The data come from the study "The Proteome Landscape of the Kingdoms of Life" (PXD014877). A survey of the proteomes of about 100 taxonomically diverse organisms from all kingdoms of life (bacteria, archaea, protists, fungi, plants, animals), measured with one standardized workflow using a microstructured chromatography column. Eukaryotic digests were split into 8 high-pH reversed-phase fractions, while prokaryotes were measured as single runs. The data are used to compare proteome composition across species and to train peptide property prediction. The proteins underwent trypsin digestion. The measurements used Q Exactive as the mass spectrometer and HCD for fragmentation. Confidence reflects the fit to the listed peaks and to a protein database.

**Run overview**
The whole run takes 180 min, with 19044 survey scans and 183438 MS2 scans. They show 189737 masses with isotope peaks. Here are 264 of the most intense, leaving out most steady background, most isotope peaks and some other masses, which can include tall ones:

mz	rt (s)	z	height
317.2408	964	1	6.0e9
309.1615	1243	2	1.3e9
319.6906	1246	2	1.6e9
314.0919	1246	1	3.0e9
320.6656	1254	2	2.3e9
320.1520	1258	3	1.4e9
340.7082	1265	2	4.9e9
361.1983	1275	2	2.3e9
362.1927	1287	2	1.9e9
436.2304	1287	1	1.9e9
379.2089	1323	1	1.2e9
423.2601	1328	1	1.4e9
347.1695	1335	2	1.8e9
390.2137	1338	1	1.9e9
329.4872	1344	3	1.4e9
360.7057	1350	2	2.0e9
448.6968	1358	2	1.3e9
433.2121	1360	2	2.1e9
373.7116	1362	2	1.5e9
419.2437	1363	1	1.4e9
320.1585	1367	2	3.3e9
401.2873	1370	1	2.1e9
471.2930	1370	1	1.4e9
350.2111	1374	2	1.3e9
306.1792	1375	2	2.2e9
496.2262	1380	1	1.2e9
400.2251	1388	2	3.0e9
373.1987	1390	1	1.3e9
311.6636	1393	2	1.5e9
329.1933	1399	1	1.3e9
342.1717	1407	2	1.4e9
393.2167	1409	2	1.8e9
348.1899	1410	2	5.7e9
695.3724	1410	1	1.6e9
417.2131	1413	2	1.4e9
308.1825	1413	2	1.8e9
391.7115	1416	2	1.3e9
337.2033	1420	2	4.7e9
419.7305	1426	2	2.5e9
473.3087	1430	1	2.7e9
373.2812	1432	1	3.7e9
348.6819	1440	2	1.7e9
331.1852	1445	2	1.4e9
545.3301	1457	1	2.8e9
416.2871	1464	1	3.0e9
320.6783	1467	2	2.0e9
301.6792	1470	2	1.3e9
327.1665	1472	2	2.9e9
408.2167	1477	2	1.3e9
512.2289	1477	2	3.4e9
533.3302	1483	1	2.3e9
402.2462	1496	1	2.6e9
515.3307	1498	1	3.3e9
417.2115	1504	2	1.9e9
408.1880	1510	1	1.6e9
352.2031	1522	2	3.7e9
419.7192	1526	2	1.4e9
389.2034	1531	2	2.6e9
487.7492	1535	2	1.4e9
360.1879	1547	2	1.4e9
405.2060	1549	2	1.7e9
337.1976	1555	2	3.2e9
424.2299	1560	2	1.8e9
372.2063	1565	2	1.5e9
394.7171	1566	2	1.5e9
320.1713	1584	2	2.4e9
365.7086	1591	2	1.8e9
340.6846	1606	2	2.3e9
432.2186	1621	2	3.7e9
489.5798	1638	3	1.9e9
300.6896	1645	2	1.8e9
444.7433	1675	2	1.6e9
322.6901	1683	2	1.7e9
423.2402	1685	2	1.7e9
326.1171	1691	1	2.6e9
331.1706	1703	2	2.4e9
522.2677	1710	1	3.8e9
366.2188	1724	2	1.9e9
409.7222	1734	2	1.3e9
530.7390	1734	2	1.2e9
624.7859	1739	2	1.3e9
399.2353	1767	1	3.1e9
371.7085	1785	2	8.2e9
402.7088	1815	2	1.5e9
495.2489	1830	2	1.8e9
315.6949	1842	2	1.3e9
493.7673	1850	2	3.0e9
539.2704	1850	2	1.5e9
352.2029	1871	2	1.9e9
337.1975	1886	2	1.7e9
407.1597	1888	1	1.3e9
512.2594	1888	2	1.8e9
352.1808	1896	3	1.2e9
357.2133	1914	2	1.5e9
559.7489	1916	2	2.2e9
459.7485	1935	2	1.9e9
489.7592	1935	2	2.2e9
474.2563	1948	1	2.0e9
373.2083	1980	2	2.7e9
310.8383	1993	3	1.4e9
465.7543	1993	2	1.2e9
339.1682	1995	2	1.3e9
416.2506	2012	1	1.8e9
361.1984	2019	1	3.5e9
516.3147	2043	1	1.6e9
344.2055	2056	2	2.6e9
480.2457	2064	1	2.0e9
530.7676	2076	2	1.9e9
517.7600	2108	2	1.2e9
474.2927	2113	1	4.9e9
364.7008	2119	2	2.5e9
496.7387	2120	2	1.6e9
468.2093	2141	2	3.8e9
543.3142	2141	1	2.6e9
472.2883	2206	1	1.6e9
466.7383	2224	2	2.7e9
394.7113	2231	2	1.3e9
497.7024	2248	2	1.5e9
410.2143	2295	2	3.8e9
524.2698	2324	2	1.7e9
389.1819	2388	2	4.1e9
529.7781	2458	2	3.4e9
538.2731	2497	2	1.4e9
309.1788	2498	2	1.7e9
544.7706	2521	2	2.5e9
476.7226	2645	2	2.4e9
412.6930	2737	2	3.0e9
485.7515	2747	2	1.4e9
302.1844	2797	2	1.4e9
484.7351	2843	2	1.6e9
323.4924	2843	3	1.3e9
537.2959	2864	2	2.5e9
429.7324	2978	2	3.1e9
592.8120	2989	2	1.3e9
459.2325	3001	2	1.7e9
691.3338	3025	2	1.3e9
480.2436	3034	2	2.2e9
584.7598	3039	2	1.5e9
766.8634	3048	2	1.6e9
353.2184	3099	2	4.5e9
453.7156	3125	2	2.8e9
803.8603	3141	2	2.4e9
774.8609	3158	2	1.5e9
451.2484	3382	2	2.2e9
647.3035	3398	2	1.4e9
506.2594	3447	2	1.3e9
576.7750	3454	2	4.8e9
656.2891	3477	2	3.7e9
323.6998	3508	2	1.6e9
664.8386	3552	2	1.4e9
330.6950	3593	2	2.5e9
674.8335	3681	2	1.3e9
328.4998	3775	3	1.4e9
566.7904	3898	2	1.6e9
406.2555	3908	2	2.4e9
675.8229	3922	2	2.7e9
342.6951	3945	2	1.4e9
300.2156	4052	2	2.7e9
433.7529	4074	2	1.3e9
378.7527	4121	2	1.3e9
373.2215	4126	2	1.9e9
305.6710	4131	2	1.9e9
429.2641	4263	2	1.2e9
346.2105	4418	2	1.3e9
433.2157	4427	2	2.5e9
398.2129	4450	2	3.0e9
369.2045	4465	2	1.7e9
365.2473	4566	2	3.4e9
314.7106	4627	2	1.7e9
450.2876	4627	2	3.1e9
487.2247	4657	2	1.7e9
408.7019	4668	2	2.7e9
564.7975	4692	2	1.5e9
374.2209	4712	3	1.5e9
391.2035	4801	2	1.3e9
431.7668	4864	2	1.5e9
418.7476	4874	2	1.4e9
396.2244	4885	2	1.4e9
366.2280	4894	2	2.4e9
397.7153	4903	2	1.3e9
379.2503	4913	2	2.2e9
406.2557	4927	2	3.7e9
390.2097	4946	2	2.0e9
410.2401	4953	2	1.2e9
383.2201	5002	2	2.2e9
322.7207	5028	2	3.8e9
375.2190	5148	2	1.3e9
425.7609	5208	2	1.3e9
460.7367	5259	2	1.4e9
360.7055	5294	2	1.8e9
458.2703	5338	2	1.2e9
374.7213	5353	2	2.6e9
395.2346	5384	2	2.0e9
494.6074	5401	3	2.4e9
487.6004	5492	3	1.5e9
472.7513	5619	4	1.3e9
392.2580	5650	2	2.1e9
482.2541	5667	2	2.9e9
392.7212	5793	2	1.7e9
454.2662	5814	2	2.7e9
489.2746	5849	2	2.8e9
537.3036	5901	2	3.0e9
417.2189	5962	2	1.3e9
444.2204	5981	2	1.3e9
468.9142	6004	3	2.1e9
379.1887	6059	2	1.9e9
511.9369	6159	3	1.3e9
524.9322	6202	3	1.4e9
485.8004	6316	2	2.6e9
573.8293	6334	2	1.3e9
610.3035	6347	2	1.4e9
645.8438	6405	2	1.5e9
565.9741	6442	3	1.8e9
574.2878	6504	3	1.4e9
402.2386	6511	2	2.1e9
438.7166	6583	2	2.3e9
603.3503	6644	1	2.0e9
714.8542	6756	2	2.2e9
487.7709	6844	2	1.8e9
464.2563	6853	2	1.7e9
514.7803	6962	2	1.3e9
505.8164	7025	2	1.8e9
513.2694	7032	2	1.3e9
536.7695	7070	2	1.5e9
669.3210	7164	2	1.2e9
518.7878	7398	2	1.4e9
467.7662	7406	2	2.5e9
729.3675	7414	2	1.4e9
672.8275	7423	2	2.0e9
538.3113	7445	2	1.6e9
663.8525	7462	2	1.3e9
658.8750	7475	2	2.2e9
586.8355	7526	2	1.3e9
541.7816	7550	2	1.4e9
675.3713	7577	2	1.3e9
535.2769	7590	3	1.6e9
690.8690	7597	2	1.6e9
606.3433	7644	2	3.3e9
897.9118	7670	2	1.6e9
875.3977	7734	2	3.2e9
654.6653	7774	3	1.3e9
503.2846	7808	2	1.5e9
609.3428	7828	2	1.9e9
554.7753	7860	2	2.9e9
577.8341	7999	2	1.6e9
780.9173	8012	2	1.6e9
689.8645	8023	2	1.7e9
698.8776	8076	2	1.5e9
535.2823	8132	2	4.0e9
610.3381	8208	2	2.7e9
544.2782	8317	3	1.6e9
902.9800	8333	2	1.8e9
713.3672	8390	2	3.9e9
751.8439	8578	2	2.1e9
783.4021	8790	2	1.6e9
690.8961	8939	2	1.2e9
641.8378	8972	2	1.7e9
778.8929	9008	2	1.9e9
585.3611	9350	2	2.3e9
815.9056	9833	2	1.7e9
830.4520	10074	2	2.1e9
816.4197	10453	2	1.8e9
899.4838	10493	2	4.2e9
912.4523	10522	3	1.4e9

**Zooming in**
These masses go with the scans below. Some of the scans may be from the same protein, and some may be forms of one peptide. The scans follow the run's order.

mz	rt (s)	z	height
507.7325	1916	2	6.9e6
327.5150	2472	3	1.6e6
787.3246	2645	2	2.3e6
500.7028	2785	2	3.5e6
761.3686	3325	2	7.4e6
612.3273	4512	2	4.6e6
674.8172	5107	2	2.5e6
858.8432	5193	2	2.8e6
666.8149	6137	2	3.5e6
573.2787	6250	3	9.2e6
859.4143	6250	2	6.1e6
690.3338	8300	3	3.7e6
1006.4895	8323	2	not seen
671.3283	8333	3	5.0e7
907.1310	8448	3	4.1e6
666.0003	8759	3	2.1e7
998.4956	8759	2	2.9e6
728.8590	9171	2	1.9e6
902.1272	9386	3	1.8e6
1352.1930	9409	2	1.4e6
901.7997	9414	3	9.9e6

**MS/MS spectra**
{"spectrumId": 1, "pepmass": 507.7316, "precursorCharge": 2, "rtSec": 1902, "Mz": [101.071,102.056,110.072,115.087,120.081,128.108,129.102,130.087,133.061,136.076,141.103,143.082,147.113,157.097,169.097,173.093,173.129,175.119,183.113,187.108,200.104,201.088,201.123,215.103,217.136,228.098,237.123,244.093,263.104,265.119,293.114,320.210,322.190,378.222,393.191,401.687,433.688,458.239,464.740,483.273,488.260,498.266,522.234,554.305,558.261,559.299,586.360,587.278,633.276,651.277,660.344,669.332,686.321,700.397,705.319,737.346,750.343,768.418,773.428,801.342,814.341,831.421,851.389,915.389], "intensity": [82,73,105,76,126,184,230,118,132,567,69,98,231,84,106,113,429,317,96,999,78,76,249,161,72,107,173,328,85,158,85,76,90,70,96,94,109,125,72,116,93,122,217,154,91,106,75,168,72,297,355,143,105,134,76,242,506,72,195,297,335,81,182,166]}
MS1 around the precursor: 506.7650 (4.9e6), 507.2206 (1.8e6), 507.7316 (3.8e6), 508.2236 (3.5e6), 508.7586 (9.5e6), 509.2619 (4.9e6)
Call: VTYEEAM[Oxidation]R
Confidence: very strong, 99%
Interpreted peaks: 102.056 = immonium E, 136.076 = immonium Y, 173.129 = a2+, 175.119 = y1+, 183.113 = b2-H2O+, 201.123 = b2+, 393.191 = y3+, 458.239 = y4-CH4SO+, 522.234 = y4+, 587.278 = y5-CH4SO+, 651.277 = y5+, 750.343 = y6-CH4SO+, 814.341 = y6+, 851.389 = y7-CH4SO+, 915.389 = y7+

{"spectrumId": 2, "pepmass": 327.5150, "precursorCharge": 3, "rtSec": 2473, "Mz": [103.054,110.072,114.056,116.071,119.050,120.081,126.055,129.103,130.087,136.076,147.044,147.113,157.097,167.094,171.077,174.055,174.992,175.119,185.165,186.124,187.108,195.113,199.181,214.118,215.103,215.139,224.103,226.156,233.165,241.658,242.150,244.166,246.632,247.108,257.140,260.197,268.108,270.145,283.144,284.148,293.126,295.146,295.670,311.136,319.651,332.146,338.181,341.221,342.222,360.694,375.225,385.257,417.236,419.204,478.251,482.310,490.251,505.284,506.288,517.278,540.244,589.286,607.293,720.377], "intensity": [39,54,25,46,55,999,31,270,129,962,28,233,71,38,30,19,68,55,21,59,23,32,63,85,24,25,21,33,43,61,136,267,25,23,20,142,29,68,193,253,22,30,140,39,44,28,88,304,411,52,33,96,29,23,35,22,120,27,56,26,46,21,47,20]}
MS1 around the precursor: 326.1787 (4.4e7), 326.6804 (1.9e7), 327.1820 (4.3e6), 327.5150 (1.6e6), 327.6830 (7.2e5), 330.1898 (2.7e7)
Call: FLLEH[Carbamidomethyl]HK
Confidence: weak, 40%
Alternatives: FLLEHH[Carbamidomethyl]K (very weak, 35%)
These differ only in where the modification sits.
Interpreted peaks for the leading candidate: 110.072 = immonium H, 120.081 = immonium F, 129.103 = y1-H2O+, 130.087 = y1-NH3+, 147.113 = y1+, 233.165 = a2+, 295.146 = y4-H2O++, 360.694 = y5++, 417.236 = y6++, 478.251 = y3+, 589.286 = y4-H2O+, 607.293 = y4+, 720.377 = y5+

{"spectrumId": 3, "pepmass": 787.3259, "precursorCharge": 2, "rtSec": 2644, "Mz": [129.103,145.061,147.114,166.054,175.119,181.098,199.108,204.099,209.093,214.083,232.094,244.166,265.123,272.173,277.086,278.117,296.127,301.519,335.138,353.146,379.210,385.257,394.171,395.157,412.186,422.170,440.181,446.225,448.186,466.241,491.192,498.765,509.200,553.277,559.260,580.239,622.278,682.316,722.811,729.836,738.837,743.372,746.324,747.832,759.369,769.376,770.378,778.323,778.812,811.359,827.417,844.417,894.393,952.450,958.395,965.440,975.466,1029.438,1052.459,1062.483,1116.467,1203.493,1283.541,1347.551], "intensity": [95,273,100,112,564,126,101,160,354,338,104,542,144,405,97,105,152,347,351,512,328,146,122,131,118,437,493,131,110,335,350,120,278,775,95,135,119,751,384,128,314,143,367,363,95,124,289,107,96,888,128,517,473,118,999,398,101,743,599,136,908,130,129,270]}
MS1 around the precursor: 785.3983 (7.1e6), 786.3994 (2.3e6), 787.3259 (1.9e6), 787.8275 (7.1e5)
Call: EPSGSSAM[Oxidation]EESSGFR
Confidence: very strong, 99%
Interpreted peaks: 145.061 = internal SG, 175.119 = y1+, 199.108 = a2+, 209.093 = b2-H2O+, 214.083 = internal SGS-H2O, 232.094 = internal SGS, 277.086 = internal M[Oxidation]E, 296.127 = b3-H2O+, 353.146 = b4-H2O+, 379.210 = y3+, 440.181 = b5-H2O+, 466.241 = y4+, 553.277 = y5+, 682.316 = y6+, 722.811 = y14++, 778.323 = parent-H2O++, 778.812 = parent-NH3++, 811.359 = y7+, 894.393 = y8-CH4SO+, 958.395 = y8+, 965.440 = y9-CH4SO+, 1029.438 = y9+, 1116.467 = y10+, 1203.493 = y11+, 1347.551 = y13+

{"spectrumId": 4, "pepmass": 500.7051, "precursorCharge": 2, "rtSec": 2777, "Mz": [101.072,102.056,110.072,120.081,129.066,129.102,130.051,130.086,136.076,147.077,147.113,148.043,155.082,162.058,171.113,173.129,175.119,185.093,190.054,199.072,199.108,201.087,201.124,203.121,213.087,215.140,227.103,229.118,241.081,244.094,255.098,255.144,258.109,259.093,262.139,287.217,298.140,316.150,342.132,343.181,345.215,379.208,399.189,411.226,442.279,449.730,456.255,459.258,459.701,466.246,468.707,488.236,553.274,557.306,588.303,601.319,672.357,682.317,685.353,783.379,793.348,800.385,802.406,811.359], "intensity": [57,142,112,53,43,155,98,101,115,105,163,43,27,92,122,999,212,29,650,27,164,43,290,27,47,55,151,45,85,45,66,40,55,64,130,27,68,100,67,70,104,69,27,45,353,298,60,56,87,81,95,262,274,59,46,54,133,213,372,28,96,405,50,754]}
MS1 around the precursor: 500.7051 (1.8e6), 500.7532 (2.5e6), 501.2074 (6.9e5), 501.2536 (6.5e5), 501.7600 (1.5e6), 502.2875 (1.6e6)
Against scan 3, the neutral mass is about 573.24 Da lighter. The peaks in common include scan 3's y1+, y3+, y4+, y5+, y6+ and y7+.
Call: [Acetyl]-M[Oxidation]EESSGFR
Confidence: very strong, 99%
Interpreted peaks: 102.056 = immonium E, 120.081 = immonium F, 162.058 = a1+, 175.119 = y1+, 190.054 = b1+, 255.098 = b2-CH4SO+, 379.208 = y3+, 466.246 = y4+, 468.707 = parent-CH4SO++, 553.274 = y5+, 682.317 = y6+, 793.348 = y7-H2O+, 811.359 = y7+

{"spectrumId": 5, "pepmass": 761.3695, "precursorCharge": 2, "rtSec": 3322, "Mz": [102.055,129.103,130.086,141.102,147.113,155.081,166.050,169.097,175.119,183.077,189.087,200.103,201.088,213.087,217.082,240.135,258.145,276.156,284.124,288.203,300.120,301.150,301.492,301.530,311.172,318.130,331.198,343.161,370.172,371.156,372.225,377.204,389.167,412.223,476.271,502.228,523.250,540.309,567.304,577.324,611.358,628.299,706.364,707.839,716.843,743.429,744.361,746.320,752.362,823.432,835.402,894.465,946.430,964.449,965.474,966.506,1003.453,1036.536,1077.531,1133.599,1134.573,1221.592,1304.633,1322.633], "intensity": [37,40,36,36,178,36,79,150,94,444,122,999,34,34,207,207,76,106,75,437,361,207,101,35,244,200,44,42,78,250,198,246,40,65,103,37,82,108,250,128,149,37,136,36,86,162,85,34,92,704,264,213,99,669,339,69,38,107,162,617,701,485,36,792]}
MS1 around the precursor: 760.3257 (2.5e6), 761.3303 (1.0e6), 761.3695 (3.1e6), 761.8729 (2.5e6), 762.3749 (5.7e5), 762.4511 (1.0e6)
Call: AQTSGIEEETVTEK
Confidence: very strong, 99%
Interpreted peaks: 102.055 = immonium E, 129.103 = y1-H2O+, 130.086 = y1-NH3+, 147.113 = y1+, 183.077 = b2-NH3+, 189.087 = internal TS, 200.103 = b2+, 258.145 = y2-H2O+, 276.156 = y2+, 284.124 = b3-NH3+, 301.150 = b3+, 370.172 = b4-H2O+, 371.156 = b4-NH3+, 377.204 = y3+, 476.271 = y4+, 577.324 = y5+, 706.364 = y6+, 716.843 = y13-H2O++, 752.362 = parent-H2O++, 835.402 = y7+, 946.430 = y8-H2O+, 964.449 = y8+, 1077.531 = y9+, 1221.592 = y11+, 1304.633 = y12-H2O+, 1322.633 = y12+

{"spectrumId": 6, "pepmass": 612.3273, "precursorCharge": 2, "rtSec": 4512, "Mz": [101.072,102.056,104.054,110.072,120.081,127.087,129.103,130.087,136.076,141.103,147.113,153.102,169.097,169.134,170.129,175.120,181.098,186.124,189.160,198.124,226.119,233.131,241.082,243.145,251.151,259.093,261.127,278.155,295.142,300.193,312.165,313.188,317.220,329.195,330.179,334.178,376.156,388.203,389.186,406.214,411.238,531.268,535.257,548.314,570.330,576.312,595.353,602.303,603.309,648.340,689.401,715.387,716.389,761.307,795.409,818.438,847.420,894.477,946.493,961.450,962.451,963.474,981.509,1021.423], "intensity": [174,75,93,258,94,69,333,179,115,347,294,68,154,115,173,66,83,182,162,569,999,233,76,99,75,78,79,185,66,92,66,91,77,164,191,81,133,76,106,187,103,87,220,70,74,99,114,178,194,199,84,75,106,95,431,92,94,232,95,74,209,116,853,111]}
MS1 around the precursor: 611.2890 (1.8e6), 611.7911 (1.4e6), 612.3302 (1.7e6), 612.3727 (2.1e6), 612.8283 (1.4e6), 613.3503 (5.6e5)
Call: GK[Carbamidomethyl]SVFLEQMK
Confidence: weak, 50%
Alternatives: [Carbamidomethyl]-GKSVFLEQMK (very weak, 25%)
These differ only in where the modification sits.
Interpreted peaks for the leading candidate: 101.072 = immonium Q, 102.056 = immonium E, 104.054 = immonium M, 120.081 = immonium F, 129.103 = y1-H2O+, 130.087 = y1-NH3+, 147.113 = y1+, 226.119 = b2-NH3+, 243.145 = b2+, 261.127 = y2-NH3+, 278.155 = y2+, 312.165 = b3-H2O+, 330.179 = b3+, 334.178 = internal SVF, 388.203 = y3-H2O+, 389.186 = y3-NH3+, 406.214 = y3+, 411.238 = b4-H2O+, 535.257 = y4+, 576.312 = b5+, 648.340 = y5+, 689.401 = b6+, 795.409 = y6+, 818.438 = b7+, 894.477 = y7+, 946.493 = b8+, 981.509 = y8+

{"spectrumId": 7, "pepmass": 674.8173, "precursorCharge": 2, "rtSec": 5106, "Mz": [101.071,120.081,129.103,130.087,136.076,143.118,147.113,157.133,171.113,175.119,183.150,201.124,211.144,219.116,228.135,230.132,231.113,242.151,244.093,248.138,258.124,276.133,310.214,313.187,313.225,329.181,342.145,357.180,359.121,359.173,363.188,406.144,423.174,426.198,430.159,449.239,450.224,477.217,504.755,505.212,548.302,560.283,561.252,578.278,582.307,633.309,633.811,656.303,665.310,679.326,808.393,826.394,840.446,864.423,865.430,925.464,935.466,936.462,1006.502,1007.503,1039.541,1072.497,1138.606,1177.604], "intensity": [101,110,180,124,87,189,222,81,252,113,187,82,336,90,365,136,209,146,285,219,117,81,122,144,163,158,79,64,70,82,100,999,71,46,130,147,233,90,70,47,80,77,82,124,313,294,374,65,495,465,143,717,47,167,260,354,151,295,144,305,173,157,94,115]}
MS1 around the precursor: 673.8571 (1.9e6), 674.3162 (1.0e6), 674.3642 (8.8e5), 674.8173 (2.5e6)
Call: QFM[Oxidation]VFTQSSEK at M+1
Confidence: very strong, 99%
Interpreted peaks: 101.071 = a1+, 120.081 = immonium F, 129.103 = y1-H2O+, 130.087 = y1-NH3+, 147.113 = y1+, 248.138 = a2+, 258.124 = b2-H2O+, 276.133 = b2+, 359.173 = b3-CH4SO+, 363.188 = y3+, 406.144 = b3-NH3+, 423.174 = b3+, 450.224 = y4+, 505.212 = b4-NH3+, 561.252 = y5-NH3+, 578.278 = y5+, 665.310 = parent-H2O++, 679.326 = y6+, 826.394 = y7+, 925.464 = y8+

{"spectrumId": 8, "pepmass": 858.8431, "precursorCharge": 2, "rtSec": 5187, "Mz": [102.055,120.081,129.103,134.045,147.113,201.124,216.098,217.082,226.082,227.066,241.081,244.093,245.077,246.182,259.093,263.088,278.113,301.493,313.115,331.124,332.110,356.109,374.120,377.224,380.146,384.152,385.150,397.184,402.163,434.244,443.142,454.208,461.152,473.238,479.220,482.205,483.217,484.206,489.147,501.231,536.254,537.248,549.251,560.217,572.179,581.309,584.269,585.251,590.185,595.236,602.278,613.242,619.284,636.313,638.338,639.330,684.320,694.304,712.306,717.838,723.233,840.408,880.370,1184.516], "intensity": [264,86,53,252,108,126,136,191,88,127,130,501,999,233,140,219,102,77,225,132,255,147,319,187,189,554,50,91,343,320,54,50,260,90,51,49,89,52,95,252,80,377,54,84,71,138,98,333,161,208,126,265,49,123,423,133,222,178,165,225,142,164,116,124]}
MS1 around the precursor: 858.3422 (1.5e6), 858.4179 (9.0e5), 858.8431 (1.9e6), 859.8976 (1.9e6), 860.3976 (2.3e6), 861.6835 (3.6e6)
Call: NESAVTYDISEDEED at M+1
Confidence: very strong, 99%
Interpreted peaks: 102.055 = immonium E, 134.045 = y1+, 201.124 = internal VT, 216.098 = a2+, 217.082 = internal ES, 226.082 = b2-H2O+, 227.066 = b2-NH3+, 241.081 = internal EE-H2O, 244.093 = b2+, 245.077 = y2-H2O+, 259.093 = internal EE, 263.088 = y2+, 313.115 = b3-H2O+, 331.124 = b3+, 332.110 = internal SED, 374.120 = y3-H2O+, 380.146 = internal TYD, 384.152 = b4-H2O+, 402.163 = b4+, 461.152 = internal SEDE, 473.238 = a5+, 483.217 = b5-H2O+, 484.206 = b5-NH3+, 489.147 = y4-H2O+, 501.231 = b5+, 584.269 = b6-H2O+, 585.251 = b6-NH3+, 602.278 = b6+, 723.233 = y6+, 880.370 = b8+

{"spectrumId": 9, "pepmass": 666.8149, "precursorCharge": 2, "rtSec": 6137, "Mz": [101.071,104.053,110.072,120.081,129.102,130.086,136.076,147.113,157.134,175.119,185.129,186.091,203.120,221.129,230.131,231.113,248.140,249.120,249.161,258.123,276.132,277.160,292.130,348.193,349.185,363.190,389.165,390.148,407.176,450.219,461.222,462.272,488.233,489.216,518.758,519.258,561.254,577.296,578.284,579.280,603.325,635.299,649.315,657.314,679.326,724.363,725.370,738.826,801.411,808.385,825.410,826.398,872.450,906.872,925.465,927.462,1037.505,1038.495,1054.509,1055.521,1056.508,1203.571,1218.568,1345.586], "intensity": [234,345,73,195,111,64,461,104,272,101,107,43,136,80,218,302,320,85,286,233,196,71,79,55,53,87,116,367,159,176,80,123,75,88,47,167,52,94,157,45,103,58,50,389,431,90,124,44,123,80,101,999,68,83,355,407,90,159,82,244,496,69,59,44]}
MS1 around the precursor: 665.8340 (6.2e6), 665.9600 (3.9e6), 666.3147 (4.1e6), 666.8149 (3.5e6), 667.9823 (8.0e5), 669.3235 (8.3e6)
Call: QFMVFTQSSEK at M+1
Confidence: strong, 90%
Interpreted peaks: 101.071 = a1+, 104.053 = immonium M, 120.081 = immonium F, 129.102 = y1-H2O+, 130.086 = y1-NH3+, 147.113 = y1+, 248.140 = a2+, 258.123 = b2-H2O+, 276.132 = b2+, 348.193 = internal VFT, 363.190 = y3+, 389.165 = b3-H2O+, 390.148 = b3-NH3+, 407.176 = b3+, 450.219 = y4+, 488.233 = b4-H2O+, 489.216 = b4-NH3+, 561.254 = y5-NH3+, 578.284 = y5+, 635.299 = b5-H2O+, 657.314 = parent-H2O++, 679.326 = y6+, 808.385 = y7-H2O+, 826.398 = y7+, 925.465 = y8+, 1038.495 = y9-H2O+, 1056.508 = y9+, 1203.571 = y10+

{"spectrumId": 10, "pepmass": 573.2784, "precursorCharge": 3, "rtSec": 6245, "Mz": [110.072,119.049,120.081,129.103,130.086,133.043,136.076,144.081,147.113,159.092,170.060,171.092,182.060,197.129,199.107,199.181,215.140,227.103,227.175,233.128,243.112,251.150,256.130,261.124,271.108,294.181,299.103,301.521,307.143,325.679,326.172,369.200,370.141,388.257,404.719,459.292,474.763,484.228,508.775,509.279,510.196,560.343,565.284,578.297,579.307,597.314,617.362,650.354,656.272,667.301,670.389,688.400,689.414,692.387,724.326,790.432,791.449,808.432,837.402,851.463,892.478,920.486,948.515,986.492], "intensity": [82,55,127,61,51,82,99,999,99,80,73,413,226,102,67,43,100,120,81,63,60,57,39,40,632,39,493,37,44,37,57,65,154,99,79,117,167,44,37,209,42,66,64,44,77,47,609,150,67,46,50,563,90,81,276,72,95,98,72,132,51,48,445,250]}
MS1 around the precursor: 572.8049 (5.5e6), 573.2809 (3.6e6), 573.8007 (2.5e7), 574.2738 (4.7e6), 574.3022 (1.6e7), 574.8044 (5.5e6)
Call: SK[Carbamidomethyl]LTFSC[Carbamidomethyl]LGGSDNFK
Confidence: very weak, 30%
Alternatives: [Carbamidomethyl]-SKLTFSC[Carbamidomethyl]LGGSDNFK (very weak, 10%)
These differ only in where the modification sits.
Interpreted peaks for the leading candidate: 120.081 = immonium F, 129.103 = y1-H2O+, 130.086 = y1-NH3+, 133.043 = immonium C(cam), 147.113 = y1+, 256.130 = b2-NH3+, 294.181 = y2+, 667.301 = y6+, 724.326 = y7+, 837.402 = y8+

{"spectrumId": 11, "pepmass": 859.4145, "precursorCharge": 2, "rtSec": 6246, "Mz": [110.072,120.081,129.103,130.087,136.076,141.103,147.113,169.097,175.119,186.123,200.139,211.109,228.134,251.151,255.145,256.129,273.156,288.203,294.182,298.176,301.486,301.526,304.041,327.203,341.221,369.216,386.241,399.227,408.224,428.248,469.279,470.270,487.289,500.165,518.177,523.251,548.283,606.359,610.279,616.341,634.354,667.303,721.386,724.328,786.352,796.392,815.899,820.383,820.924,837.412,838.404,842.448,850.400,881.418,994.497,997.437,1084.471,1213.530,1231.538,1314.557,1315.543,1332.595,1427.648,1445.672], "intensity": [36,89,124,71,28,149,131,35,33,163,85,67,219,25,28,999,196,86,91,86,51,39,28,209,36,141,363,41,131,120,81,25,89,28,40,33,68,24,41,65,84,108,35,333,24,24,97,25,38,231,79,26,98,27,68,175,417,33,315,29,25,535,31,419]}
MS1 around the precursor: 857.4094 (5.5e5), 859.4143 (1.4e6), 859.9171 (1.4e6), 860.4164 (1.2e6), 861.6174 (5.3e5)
Call: SK[Carbamidomethyl]LTFSC[Carbamidomethyl]LGGSDNFK
Confidence: moderate, 70%
Interpreted peaks: 120.081 = immonium F, 129.103 = y1-H2O+, 130.087 = y1-NH3+, 147.113 = y1+, 228.134 = internal LGG, 255.145 = b2-H2O+, 256.129 = b2-NH3+, 273.156 = b2+, 294.182 = y2+, 369.216 = b3-NH3+, 386.241 = b3+, 408.224 = y3+, 469.279 = b4-H2O+, 487.289 = b4+, 523.251 = y4+, 606.359 = a5+, 610.279 = y5+, 616.341 = b5-H2O+, 634.354 = b5+, 667.303 = y6+, 721.386 = b6+, 724.328 = y7+, 786.352 = b14++, 815.899 = y14++, 820.383 = y8-NH3+, 837.412 = y8+, 850.400 = parent-H2O++, 881.418 = b7+, 994.497 = b8+, 997.437 = y9+, 1084.471 = y10+, 1213.530 = y11-H2O+, 1231.538 = y11+, 1315.543 = y12-NH3+, 1332.595 = y12+, 1427.648 = y13-H2O+, 1445.672 = y13+

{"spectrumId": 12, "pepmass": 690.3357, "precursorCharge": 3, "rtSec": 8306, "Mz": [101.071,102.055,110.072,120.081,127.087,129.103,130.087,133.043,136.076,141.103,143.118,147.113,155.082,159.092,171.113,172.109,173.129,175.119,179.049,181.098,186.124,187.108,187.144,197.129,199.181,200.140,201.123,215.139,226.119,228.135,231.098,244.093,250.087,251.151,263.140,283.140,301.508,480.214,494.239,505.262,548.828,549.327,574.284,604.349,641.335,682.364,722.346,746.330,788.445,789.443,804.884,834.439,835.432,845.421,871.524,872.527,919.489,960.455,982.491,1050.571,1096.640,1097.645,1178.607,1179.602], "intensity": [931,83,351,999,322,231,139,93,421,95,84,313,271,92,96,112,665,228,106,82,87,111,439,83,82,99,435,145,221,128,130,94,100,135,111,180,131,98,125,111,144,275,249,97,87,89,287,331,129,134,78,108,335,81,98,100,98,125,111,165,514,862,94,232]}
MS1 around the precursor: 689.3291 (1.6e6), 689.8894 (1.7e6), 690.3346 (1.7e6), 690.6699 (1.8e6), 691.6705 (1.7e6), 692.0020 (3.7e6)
Call: HLNEIDLFNNID[Carbamidomethyl]PNESK
Confidence: moderate, 70%
Interpreted peaks: 102.055 = immonium E, 110.072 = immonium H, 120.081 = immonium F, 129.103 = y1-H2O+, 130.087 = y1-NH3+, 147.113 = y1+, 251.151 = b2+, 494.239 = b4+, 574.284 = y5+, 722.346 = b6+, 746.330 = y6+, 835.432 = b7+, 982.491 = b8+

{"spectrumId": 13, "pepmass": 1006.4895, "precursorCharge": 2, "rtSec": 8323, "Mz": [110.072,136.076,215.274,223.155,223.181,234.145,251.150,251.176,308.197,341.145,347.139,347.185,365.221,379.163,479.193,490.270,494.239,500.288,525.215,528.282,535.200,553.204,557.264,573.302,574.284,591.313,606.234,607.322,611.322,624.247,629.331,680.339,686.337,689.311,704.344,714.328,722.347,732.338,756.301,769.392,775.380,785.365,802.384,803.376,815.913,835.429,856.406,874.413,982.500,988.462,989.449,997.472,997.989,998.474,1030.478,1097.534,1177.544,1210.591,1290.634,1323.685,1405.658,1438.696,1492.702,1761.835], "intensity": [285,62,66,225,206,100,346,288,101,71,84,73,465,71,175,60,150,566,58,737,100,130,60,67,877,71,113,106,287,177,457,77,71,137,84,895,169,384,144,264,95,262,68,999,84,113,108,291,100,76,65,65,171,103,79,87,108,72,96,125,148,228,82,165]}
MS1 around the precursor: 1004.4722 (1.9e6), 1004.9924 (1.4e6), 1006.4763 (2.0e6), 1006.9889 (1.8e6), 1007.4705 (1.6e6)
Call: HLNEIDLFNNIDPNESK
Confidence: very strong, 99%
Interpreted peaks: 110.072 = immonium H, 223.155 = a2+, 234.145 = y2+, 251.150 = b2+, 341.145 = internal PNE, 347.185 = b3-H2O+, 494.239 = b4+, 557.264 = y5-NH3+, 574.284 = y5+, 607.322 = b5+, 689.311 = y6+, 704.344 = b6-H2O+, 722.347 = b6+, 785.365 = y7-NH3+, 802.384 = y7+, 835.429 = b7+, 982.500 = b8+, 997.472 = parent-H2O++, 997.989 = parent-NH3++, 1030.478 = y9+, 1177.544 = y10+, 1210.591 = b10+, 1290.634 = y11+, 1323.685 = b11+, 1405.658 = y12+, 1438.696 = b12+, 1761.835 = y15+

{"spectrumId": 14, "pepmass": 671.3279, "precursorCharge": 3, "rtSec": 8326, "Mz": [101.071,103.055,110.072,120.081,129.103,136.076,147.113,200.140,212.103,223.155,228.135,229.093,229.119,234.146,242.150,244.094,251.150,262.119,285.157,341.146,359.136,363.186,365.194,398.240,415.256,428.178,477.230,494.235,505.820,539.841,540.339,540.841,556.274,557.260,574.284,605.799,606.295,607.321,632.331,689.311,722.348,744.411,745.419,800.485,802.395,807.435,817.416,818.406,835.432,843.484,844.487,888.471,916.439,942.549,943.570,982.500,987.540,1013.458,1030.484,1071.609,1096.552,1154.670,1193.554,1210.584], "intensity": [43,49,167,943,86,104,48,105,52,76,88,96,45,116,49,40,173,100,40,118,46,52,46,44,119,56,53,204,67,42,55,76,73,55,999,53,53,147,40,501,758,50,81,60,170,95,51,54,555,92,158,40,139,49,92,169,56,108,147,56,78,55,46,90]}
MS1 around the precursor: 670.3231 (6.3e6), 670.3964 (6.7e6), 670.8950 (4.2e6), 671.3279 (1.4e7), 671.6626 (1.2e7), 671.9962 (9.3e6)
The same neutral mass as scan 13, at another charge and at about the same time. The peaks in common include scan 13's b7+, b8+, b10+, y2+, y5+, y6+, y7+ and y9+.
Call: HLNEIDLFNNIDPNESK
Confidence: very strong, 99%
Interpreted peaks: 110.072 = immonium H, 120.081 = immonium F, 129.103 = y1-H2O+, 147.113 = y1+, 200.140 = internal LN-CO, 212.103 = internal PN, 223.155 = a2+, 228.135 = internal LN, 229.093 = internal NN, 229.119 = internal ID, 234.146 = y2+, 244.094 = internal NE, 251.150 = b2+, 262.119 = internal FN, 341.146 = internal PNE, 363.186 = y3+, 365.194 = b3+, 428.178 = internal PNES, 477.230 = y4+, 494.235 = b4+, 556.274 = y5-H2O+, 557.260 = y5-NH3+, 574.284 = y5+, 605.799 = b10++, 606.295 = b10++ isotope, 607.321 = b5+, 689.311 = y6+, 722.348 = b6+, 802.395 = y7+, 807.435 = a7+, 817.416 = b7-H2O+, 818.406 = b7-NH3+, 835.432 = b7+, 916.439 = y8+, 982.500 = b8+, 1013.458 = y9-NH3+, 1030.484 = y9+, 1096.552 = b9+, 1193.554 = b10-NH3+, 1210.584 = b10+

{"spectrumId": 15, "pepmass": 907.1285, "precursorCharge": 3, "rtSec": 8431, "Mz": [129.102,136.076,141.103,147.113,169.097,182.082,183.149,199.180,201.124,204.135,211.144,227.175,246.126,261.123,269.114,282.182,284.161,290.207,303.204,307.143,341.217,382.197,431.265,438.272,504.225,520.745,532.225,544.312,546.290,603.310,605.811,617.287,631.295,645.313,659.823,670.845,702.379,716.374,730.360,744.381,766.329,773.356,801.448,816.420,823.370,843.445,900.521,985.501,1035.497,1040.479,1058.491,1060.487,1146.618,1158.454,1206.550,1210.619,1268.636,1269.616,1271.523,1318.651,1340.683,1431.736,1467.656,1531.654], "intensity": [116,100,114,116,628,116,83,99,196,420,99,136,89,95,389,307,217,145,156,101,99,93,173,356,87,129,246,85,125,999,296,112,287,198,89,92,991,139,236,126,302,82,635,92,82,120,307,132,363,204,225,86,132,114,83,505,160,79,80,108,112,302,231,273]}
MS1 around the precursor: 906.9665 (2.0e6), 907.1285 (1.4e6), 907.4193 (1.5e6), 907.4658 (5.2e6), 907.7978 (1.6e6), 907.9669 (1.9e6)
Call: TPPQAFGGASGSPLLQPQTDAM[Oxidation]LPPPK
Confidence: strong, 90%
Interpreted peaks: 129.102 = y1-H2O+, 147.113 = y1+, 341.217 = y3+, 438.272 = y4+, 605.811 = y11++, 985.501 = y9+, 1040.479 = b12-H2O+, 1058.491 = b12+, 1146.618 = y11-CH4SO+, 1210.619 = y11+, 1268.636 = b14+

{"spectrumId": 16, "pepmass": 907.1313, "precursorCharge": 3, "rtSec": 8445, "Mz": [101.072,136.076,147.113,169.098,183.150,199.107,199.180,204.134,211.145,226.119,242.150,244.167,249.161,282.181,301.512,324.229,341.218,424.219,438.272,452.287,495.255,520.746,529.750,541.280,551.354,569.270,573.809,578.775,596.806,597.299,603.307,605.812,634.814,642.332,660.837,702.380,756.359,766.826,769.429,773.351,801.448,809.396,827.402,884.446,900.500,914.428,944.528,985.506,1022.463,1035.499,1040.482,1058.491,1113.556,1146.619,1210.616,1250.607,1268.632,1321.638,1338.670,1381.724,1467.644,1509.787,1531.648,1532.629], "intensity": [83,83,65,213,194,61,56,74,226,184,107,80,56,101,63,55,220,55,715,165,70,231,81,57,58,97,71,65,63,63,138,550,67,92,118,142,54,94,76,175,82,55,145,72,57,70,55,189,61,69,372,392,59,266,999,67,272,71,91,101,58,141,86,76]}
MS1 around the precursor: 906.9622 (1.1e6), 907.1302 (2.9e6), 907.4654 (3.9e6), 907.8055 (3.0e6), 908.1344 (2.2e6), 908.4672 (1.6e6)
The same precursor as scan 15 and at about the same time. The peaks in common include scan 15's b12+, b14+, y1+, y3+, y4+, y9+, y11+ and y11++.
Call: TPPQAFGGASGSPLLQPQTDAM[Oxidation]LPPPK
Confidence: very strong, 98%
Interpreted peaks: 101.072 = immonium Q, 147.113 = y1+, 183.150 = internal PL-CO, 199.107 = b2+, 211.145 = internal PL, 226.119 = internal PQ, 242.150 = internal LQ, 244.167 = y2+, 324.229 = internal PLL, 341.218 = y3+, 424.219 = b4+, 438.272 = y4+, 452.287 = internal PLLQ, 495.255 = b5+, 541.280 = internal PPQAF, 551.354 = y5+, 573.809 = y11-CH4SO++, 596.806 = y11-H2O++, 597.299 = y11-NH3++, 605.812 = y11++, 642.332 = b6+, 660.837 = y12-H2O++, 756.359 = b8+, 769.429 = y7+, 809.396 = b9-H2O+, 827.402 = b9+, 884.446 = y8+, 914.428 = b10+, 985.506 = y9+, 1040.482 = b12-H2O+, 1058.491 = b12+, 1113.556 = y10+, 1146.619 = y11-CH4SO+, 1210.616 = y11+, 1250.607 = b14-H2O+, 1268.632 = b14+, 1321.638 = y12-NH3+, 1338.670 = y12+, 1381.724 = b15+, 1509.787 = b16+

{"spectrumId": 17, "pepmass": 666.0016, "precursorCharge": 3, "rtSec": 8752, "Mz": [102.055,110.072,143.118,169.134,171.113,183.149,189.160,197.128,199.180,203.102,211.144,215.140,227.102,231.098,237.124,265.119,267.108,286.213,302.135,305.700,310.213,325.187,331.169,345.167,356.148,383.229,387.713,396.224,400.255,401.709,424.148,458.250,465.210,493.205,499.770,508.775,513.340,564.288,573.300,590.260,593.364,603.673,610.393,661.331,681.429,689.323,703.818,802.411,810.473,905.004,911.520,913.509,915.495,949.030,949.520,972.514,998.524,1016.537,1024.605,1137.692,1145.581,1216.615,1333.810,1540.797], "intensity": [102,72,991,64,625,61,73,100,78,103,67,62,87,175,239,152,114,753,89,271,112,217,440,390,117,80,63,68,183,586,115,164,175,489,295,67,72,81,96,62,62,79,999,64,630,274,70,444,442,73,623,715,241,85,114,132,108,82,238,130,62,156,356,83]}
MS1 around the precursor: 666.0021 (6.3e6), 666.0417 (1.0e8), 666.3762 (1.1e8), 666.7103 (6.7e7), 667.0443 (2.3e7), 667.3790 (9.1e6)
Call: TYLIVGVC[Carbamidomethyl]SDELTHNFK
Confidence: weak, 40%
Interpreted peaks: 102.055 = immonium E, 110.072 = immonium H, 237.124 = a2+, 265.119 = b2+, 703.818 = y12++

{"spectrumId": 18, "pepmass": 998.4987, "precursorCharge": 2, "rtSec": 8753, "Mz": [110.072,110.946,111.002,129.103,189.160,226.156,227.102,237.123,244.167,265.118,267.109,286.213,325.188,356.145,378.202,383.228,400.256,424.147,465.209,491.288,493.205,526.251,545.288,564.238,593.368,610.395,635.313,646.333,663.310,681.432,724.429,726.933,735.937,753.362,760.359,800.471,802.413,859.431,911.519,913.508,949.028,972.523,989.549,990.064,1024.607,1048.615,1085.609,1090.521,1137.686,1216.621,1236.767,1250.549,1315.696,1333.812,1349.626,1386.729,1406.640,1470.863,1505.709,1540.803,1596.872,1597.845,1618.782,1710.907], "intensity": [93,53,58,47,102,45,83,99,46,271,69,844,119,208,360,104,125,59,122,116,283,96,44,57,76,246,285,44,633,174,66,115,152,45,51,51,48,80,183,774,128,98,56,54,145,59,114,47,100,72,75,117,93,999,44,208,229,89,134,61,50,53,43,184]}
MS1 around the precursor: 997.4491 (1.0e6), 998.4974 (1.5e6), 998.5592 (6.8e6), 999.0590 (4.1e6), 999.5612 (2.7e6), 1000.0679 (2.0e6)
Call: TYLIVGVC[Carbamidomethyl]SDELTHNFK
Confidence: very strong, 99%
Interpreted peaks: 110.072 = immonium H, 129.103 = y1-H2O+, 237.123 = a2+, 265.118 = b2+, 378.202 = b3+, 491.288 = b4+, 545.288 = y4+, 646.333 = y5+, 753.362 = y13++, 1090.521 = y9+, 1250.549 = y10+, 1349.626 = y11+, 1406.640 = y12+, 1505.709 = y13+, 1618.782 = y14+

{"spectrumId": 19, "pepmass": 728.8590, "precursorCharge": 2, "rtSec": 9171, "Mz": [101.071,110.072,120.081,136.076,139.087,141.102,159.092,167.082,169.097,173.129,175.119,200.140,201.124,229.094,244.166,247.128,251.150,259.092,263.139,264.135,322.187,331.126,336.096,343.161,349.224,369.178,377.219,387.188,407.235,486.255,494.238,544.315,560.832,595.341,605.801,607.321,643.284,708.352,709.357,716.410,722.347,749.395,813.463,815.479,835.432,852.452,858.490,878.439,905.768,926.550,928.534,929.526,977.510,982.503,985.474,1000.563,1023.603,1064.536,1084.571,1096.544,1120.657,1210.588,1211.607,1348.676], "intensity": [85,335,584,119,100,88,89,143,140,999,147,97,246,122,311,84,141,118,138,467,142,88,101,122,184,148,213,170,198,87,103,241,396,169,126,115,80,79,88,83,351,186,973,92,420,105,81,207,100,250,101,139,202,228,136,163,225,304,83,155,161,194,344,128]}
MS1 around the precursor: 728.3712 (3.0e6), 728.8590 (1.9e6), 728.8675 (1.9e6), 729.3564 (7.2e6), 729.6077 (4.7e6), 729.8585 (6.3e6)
Compared with scan 14, this peptide measures about 555.26 Da lighter. The peaks in common include scan 14's b4+, b5+, b6+, b7+, b8+, b9+, b10+ and b10++. Moved by the same mass: that scan's y7+ to 247.128 (y2+ here).
Call: HLNEIDLFNNID
Confidence: very strong, 99%
Interpreted peaks: 110.072 = immonium H, 120.081 = immonium F, 247.128 = y2+, 251.150 = b2+, 343.161 = y3-H2O+, 494.238 = b4+, 605.801 = b10++, 607.321 = b5+, 722.347 = b6+, 835.432 = b7+, 982.503 = b8+, 1096.544 = b9+, 1210.588 = b10+

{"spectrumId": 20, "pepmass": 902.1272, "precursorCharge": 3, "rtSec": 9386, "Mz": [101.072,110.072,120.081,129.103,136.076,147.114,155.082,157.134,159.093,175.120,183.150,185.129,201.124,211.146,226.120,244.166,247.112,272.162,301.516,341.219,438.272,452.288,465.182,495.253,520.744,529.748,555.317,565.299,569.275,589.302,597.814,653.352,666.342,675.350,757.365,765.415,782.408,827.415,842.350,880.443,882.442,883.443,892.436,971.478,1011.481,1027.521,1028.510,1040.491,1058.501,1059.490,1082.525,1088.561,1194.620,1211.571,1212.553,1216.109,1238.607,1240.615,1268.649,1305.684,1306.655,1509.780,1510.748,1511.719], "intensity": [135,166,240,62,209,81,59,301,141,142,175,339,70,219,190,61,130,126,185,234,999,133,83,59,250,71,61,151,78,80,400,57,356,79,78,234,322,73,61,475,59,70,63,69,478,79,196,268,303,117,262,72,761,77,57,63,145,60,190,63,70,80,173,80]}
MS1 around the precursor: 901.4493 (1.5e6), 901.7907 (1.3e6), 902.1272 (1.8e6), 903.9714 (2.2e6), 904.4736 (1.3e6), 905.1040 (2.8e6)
Relative to scan 15, this peptide measures about 15.00 Da lighter. Recurring here: scan 15's b12+, b14+, y1+, y3+ and y4+.
Call: TPPQAFGGASGSPLLQ[Deamidated]PQTDAMLPPPK
Confidence: weak, 60%
Alternatives: TPPQAFGGASGSPLLQPQTDAMLPPPK at M+1 (very weak, 30%)
The 1 Da shift has two readings: isotope or deamidation.
Interpreted peaks for the leading candidate: 101.072 = immonium Q, 120.081 = immonium F, 129.103 = y1-H2O+, 147.114 = y1+, 244.166 = y2+, 341.219 = y3+, 438.272 = y4+, 495.253 = b5+, 589.302 = y11-NH3++, 597.814 = y11++, 827.415 = b9+, 971.478 = b11+, 1040.491 = b12-H2O+, 1058.501 = b12+, 1194.620 = y11+, 1268.649 = b14+, 1306.655 = y12-NH3+, 1510.748 = b16+

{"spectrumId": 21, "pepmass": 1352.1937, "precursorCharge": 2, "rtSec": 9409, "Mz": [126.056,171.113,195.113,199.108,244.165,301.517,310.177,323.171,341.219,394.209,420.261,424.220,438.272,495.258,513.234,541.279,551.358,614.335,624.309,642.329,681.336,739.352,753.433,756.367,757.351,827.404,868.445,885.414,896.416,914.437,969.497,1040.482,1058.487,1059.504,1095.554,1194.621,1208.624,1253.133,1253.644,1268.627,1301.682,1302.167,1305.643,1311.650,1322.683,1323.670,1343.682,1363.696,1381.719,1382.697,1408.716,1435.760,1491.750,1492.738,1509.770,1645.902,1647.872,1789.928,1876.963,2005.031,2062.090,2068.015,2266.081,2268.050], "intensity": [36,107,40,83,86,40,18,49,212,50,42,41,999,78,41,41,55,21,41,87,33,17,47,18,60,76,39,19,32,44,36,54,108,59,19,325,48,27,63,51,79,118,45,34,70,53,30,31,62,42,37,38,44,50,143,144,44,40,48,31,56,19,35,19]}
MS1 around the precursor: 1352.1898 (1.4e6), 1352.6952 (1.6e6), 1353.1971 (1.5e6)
Against scan 15, this peptide measures about 15.99 Da lighter. Recurring here: scan 15's b12+, b14+, y3+ and y4+. Shifted by that mass: scan 15's y9+ to 969.497, y11+ to 1194.621.
Call: TPPQAFGGASGSPLLQPQTDAMLPPPK
Confidence: very strong, 99%
Interpreted peaks: 171.113 = a2+, 195.113 = internal PP, 199.108 = b2+, 244.165 = y2+, 323.171 = internal PPQ, 341.219 = y3+, 394.209 = internal PPQA, 420.261 = y4-H2O+, 424.220 = b4+, 438.272 = y4+, 495.258 = b5+, 513.234 = internal PQTDA, 541.279 = internal PPQAF, 551.358 = y5+, 624.309 = b6-H2O+, 642.329 = b6+, 681.336 = b7-H2O+, 739.352 = b8-NH3+, 753.433 = y7+, 756.367 = b8+, 827.404 = b9+, 868.445 = y8+, 896.416 = b10-H2O+, 914.437 = b10+, 969.497 = y9+, 1040.482 = b12-H2O+, 1058.487 = b12+, 1194.621 = y11+, 1253.133 = y25++, 1253.644 = y25++ isotope, 1268.627 = b14+, 1301.682 = y26++, 1305.643 = y12-NH3+, 1322.683 = y12+, 1343.682 = parent-NH3++, 1363.696 = b15-H2O+, 1381.719 = b15+, 1435.760 = y13+, 1491.750 = b16-H2O+, 1492.738 = b16-NH3+, 1509.770 = b16+, 1645.902 = y15+, 1789.928 = y17+, 1876.963 = y18+, 2005.031 = y20+, 2062.090 = y21+, 2266.081 = b23+

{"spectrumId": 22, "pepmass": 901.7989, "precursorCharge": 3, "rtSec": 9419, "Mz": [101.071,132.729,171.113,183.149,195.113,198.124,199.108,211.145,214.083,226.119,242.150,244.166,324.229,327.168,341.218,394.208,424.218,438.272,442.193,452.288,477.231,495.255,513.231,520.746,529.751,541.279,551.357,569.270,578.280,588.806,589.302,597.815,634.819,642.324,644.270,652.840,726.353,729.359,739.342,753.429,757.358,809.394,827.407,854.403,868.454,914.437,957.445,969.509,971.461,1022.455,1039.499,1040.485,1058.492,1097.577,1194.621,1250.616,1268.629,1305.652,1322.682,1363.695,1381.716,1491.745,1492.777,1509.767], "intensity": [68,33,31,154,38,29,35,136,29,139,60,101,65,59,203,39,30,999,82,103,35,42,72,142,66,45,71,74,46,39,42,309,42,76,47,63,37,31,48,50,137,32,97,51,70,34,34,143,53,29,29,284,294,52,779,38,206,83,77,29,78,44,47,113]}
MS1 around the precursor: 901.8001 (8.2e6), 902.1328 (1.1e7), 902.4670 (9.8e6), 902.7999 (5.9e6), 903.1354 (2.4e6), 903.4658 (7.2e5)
Same neutral mass as scan 21, at another charge and at about the same time. Recurring here: scan 21's y3+, y4+, y5+, y7+, y8+, y9+, y11+ and y12+.
Call: TPPQAFGGASGSPLLQPQTDAMLPPPK
Confidence: very strong, 98%
Interpreted peaks: 101.071 = immonium Q, 171.113 = y3++, 183.149 = internal PL-CO, 195.113 = internal PP, 198.124 = internal PQ-CO, 199.108 = b2+, 211.145 = internal PL, 226.119 = internal PQ, 242.150 = internal LQ, 244.166 = y2+, 324.229 = internal PLL, 327.168 = internal PQT, 341.218 = y3+, 394.208 = internal PPQA, 424.218 = b4+, 438.272 = y4+, 442.193 = internal PQTD, 452.288 = internal PLLQ, 495.255 = b5+, 513.231 = internal PQTDA, 541.279 = internal PPQAF, 551.357 = y5+, 588.806 = y11-H2O++, 589.302 = y11-NH3++, 597.815 = y11++, 642.324 = b6+, 644.270 = internal PQTDAM, 652.840 = y12-H2O++, 739.342 = b8-NH3+, 753.429 = y7+, 809.394 = b9-H2O+, 827.407 = b9+, 868.454 = y8+, 914.437 = b10+, 969.509 = y9+, 971.461 = b11+, 1040.485 = b12-H2O+, 1058.492 = b12+, 1097.577 = y10+, 1194.621 = y11+, 1250.616 = b14-H2O+, 1268.629 = b14+, 1305.652 = y12-NH3+, 1322.682 = y12+, 1363.695 = b15-H2O+, 1381.716 = b15+, 1509.767 = b16+

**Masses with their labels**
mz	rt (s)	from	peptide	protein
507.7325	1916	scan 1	VTYEEAM[Oxidation]R	PCYT1A
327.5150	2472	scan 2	FLLEH[Carbamidomethyl]HK (only a guess)	DCUN1D1 (or a close relative), if the peptide is right
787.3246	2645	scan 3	EPSGSSAM[Oxidation]EESSGFR	RRM domain-containing protein (Q5ZK78)
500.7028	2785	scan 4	[Acetyl]-M[Oxidation]EESSGFR	RRM domain-containing protein (Q5ZK78)
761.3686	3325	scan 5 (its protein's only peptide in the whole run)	AQTSGIEEETVTEK	MLLT10 (rests on one peptide)
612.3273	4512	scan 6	GK[Carbamidomethyl]SVFLEQMK (only a guess)	BZW1 (or a close relative), if the peptide is right
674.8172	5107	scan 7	QFM[Oxidation]VFTQSSEK at M+1	DCUN1D1
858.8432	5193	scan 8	NESAVTYDISEDEED at M+1	PCYT1A
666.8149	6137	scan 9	QFMVFTQSSEK at M+1	DCUN1D1
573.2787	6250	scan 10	SK[Carbamidomethyl]LTFSC[Carbamidomethyl]LGGSDNFK (only a guess)	PTGES3, if the peptide is right
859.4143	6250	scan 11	SK[Carbamidomethyl]LTFSC[Carbamidomethyl]LGGSDNFK (uncertain)	PTGES3, if the peptide is right
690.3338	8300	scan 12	HLNEIDLFNNID[Carbamidomethyl]PNESK (uncertain)	PTGES3, if the peptide is right
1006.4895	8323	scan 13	HLNEIDLFNNIDPNESK	PTGES3
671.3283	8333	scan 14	HLNEIDLFNNIDPNESK	PTGES3
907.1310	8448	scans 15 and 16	TPPQAFGGASGSPLLQPQTDAM[Oxidation]LPPPK	RRM domain-containing protein (Q5ZK78)
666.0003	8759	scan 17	TYLIVGVC[Carbamidomethyl]SDELTHNFK (only a guess)	PCYT1A, if the peptide is right
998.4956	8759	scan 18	TYLIVGVC[Carbamidomethyl]SDELTHNFK	PCYT1A
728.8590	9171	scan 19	HLNEIDLFNNID	PTGES3
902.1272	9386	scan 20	TPPQAFGGASGSPLLQ[Deamidated]PQTDAMLPPPK (uncertain)	RRM domain-containing protein (Q5ZK78)
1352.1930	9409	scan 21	TPPQAFGGASGSPLLQPQTDAMLPPPK	RRM domain-containing protein (Q5ZK78)
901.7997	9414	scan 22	TPPQAFGGASGSPLLQPQTDAMLPPPK	RRM domain-containing protein (Q5ZK78)

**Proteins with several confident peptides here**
- Scans 1, 8 and 18: 3 peptides of choline-phosphate cytidylyltransferase (PCYT1A, A0A8V0YIW5). These scans cover residues 85-92, 129-145 and 376-390 of its 390 residues. Scan 17 may belong here too.
- Scans 3, 4, 15, 16, 20, 21 and 22: 3 peptides of RRM domain-containing protein (RCJMB04_12j16, Q5ZK78). These scans cover residues 28-42 and 381-407 of its 502 residues.
- Scans 13, 14 and 19: 2 peptides of Prostaglandin E synthase 3 (PTGES3, Q90955). These scans cover residues 35-51 of its 146 residues. Scans 10, 11 and 12 may belong here too.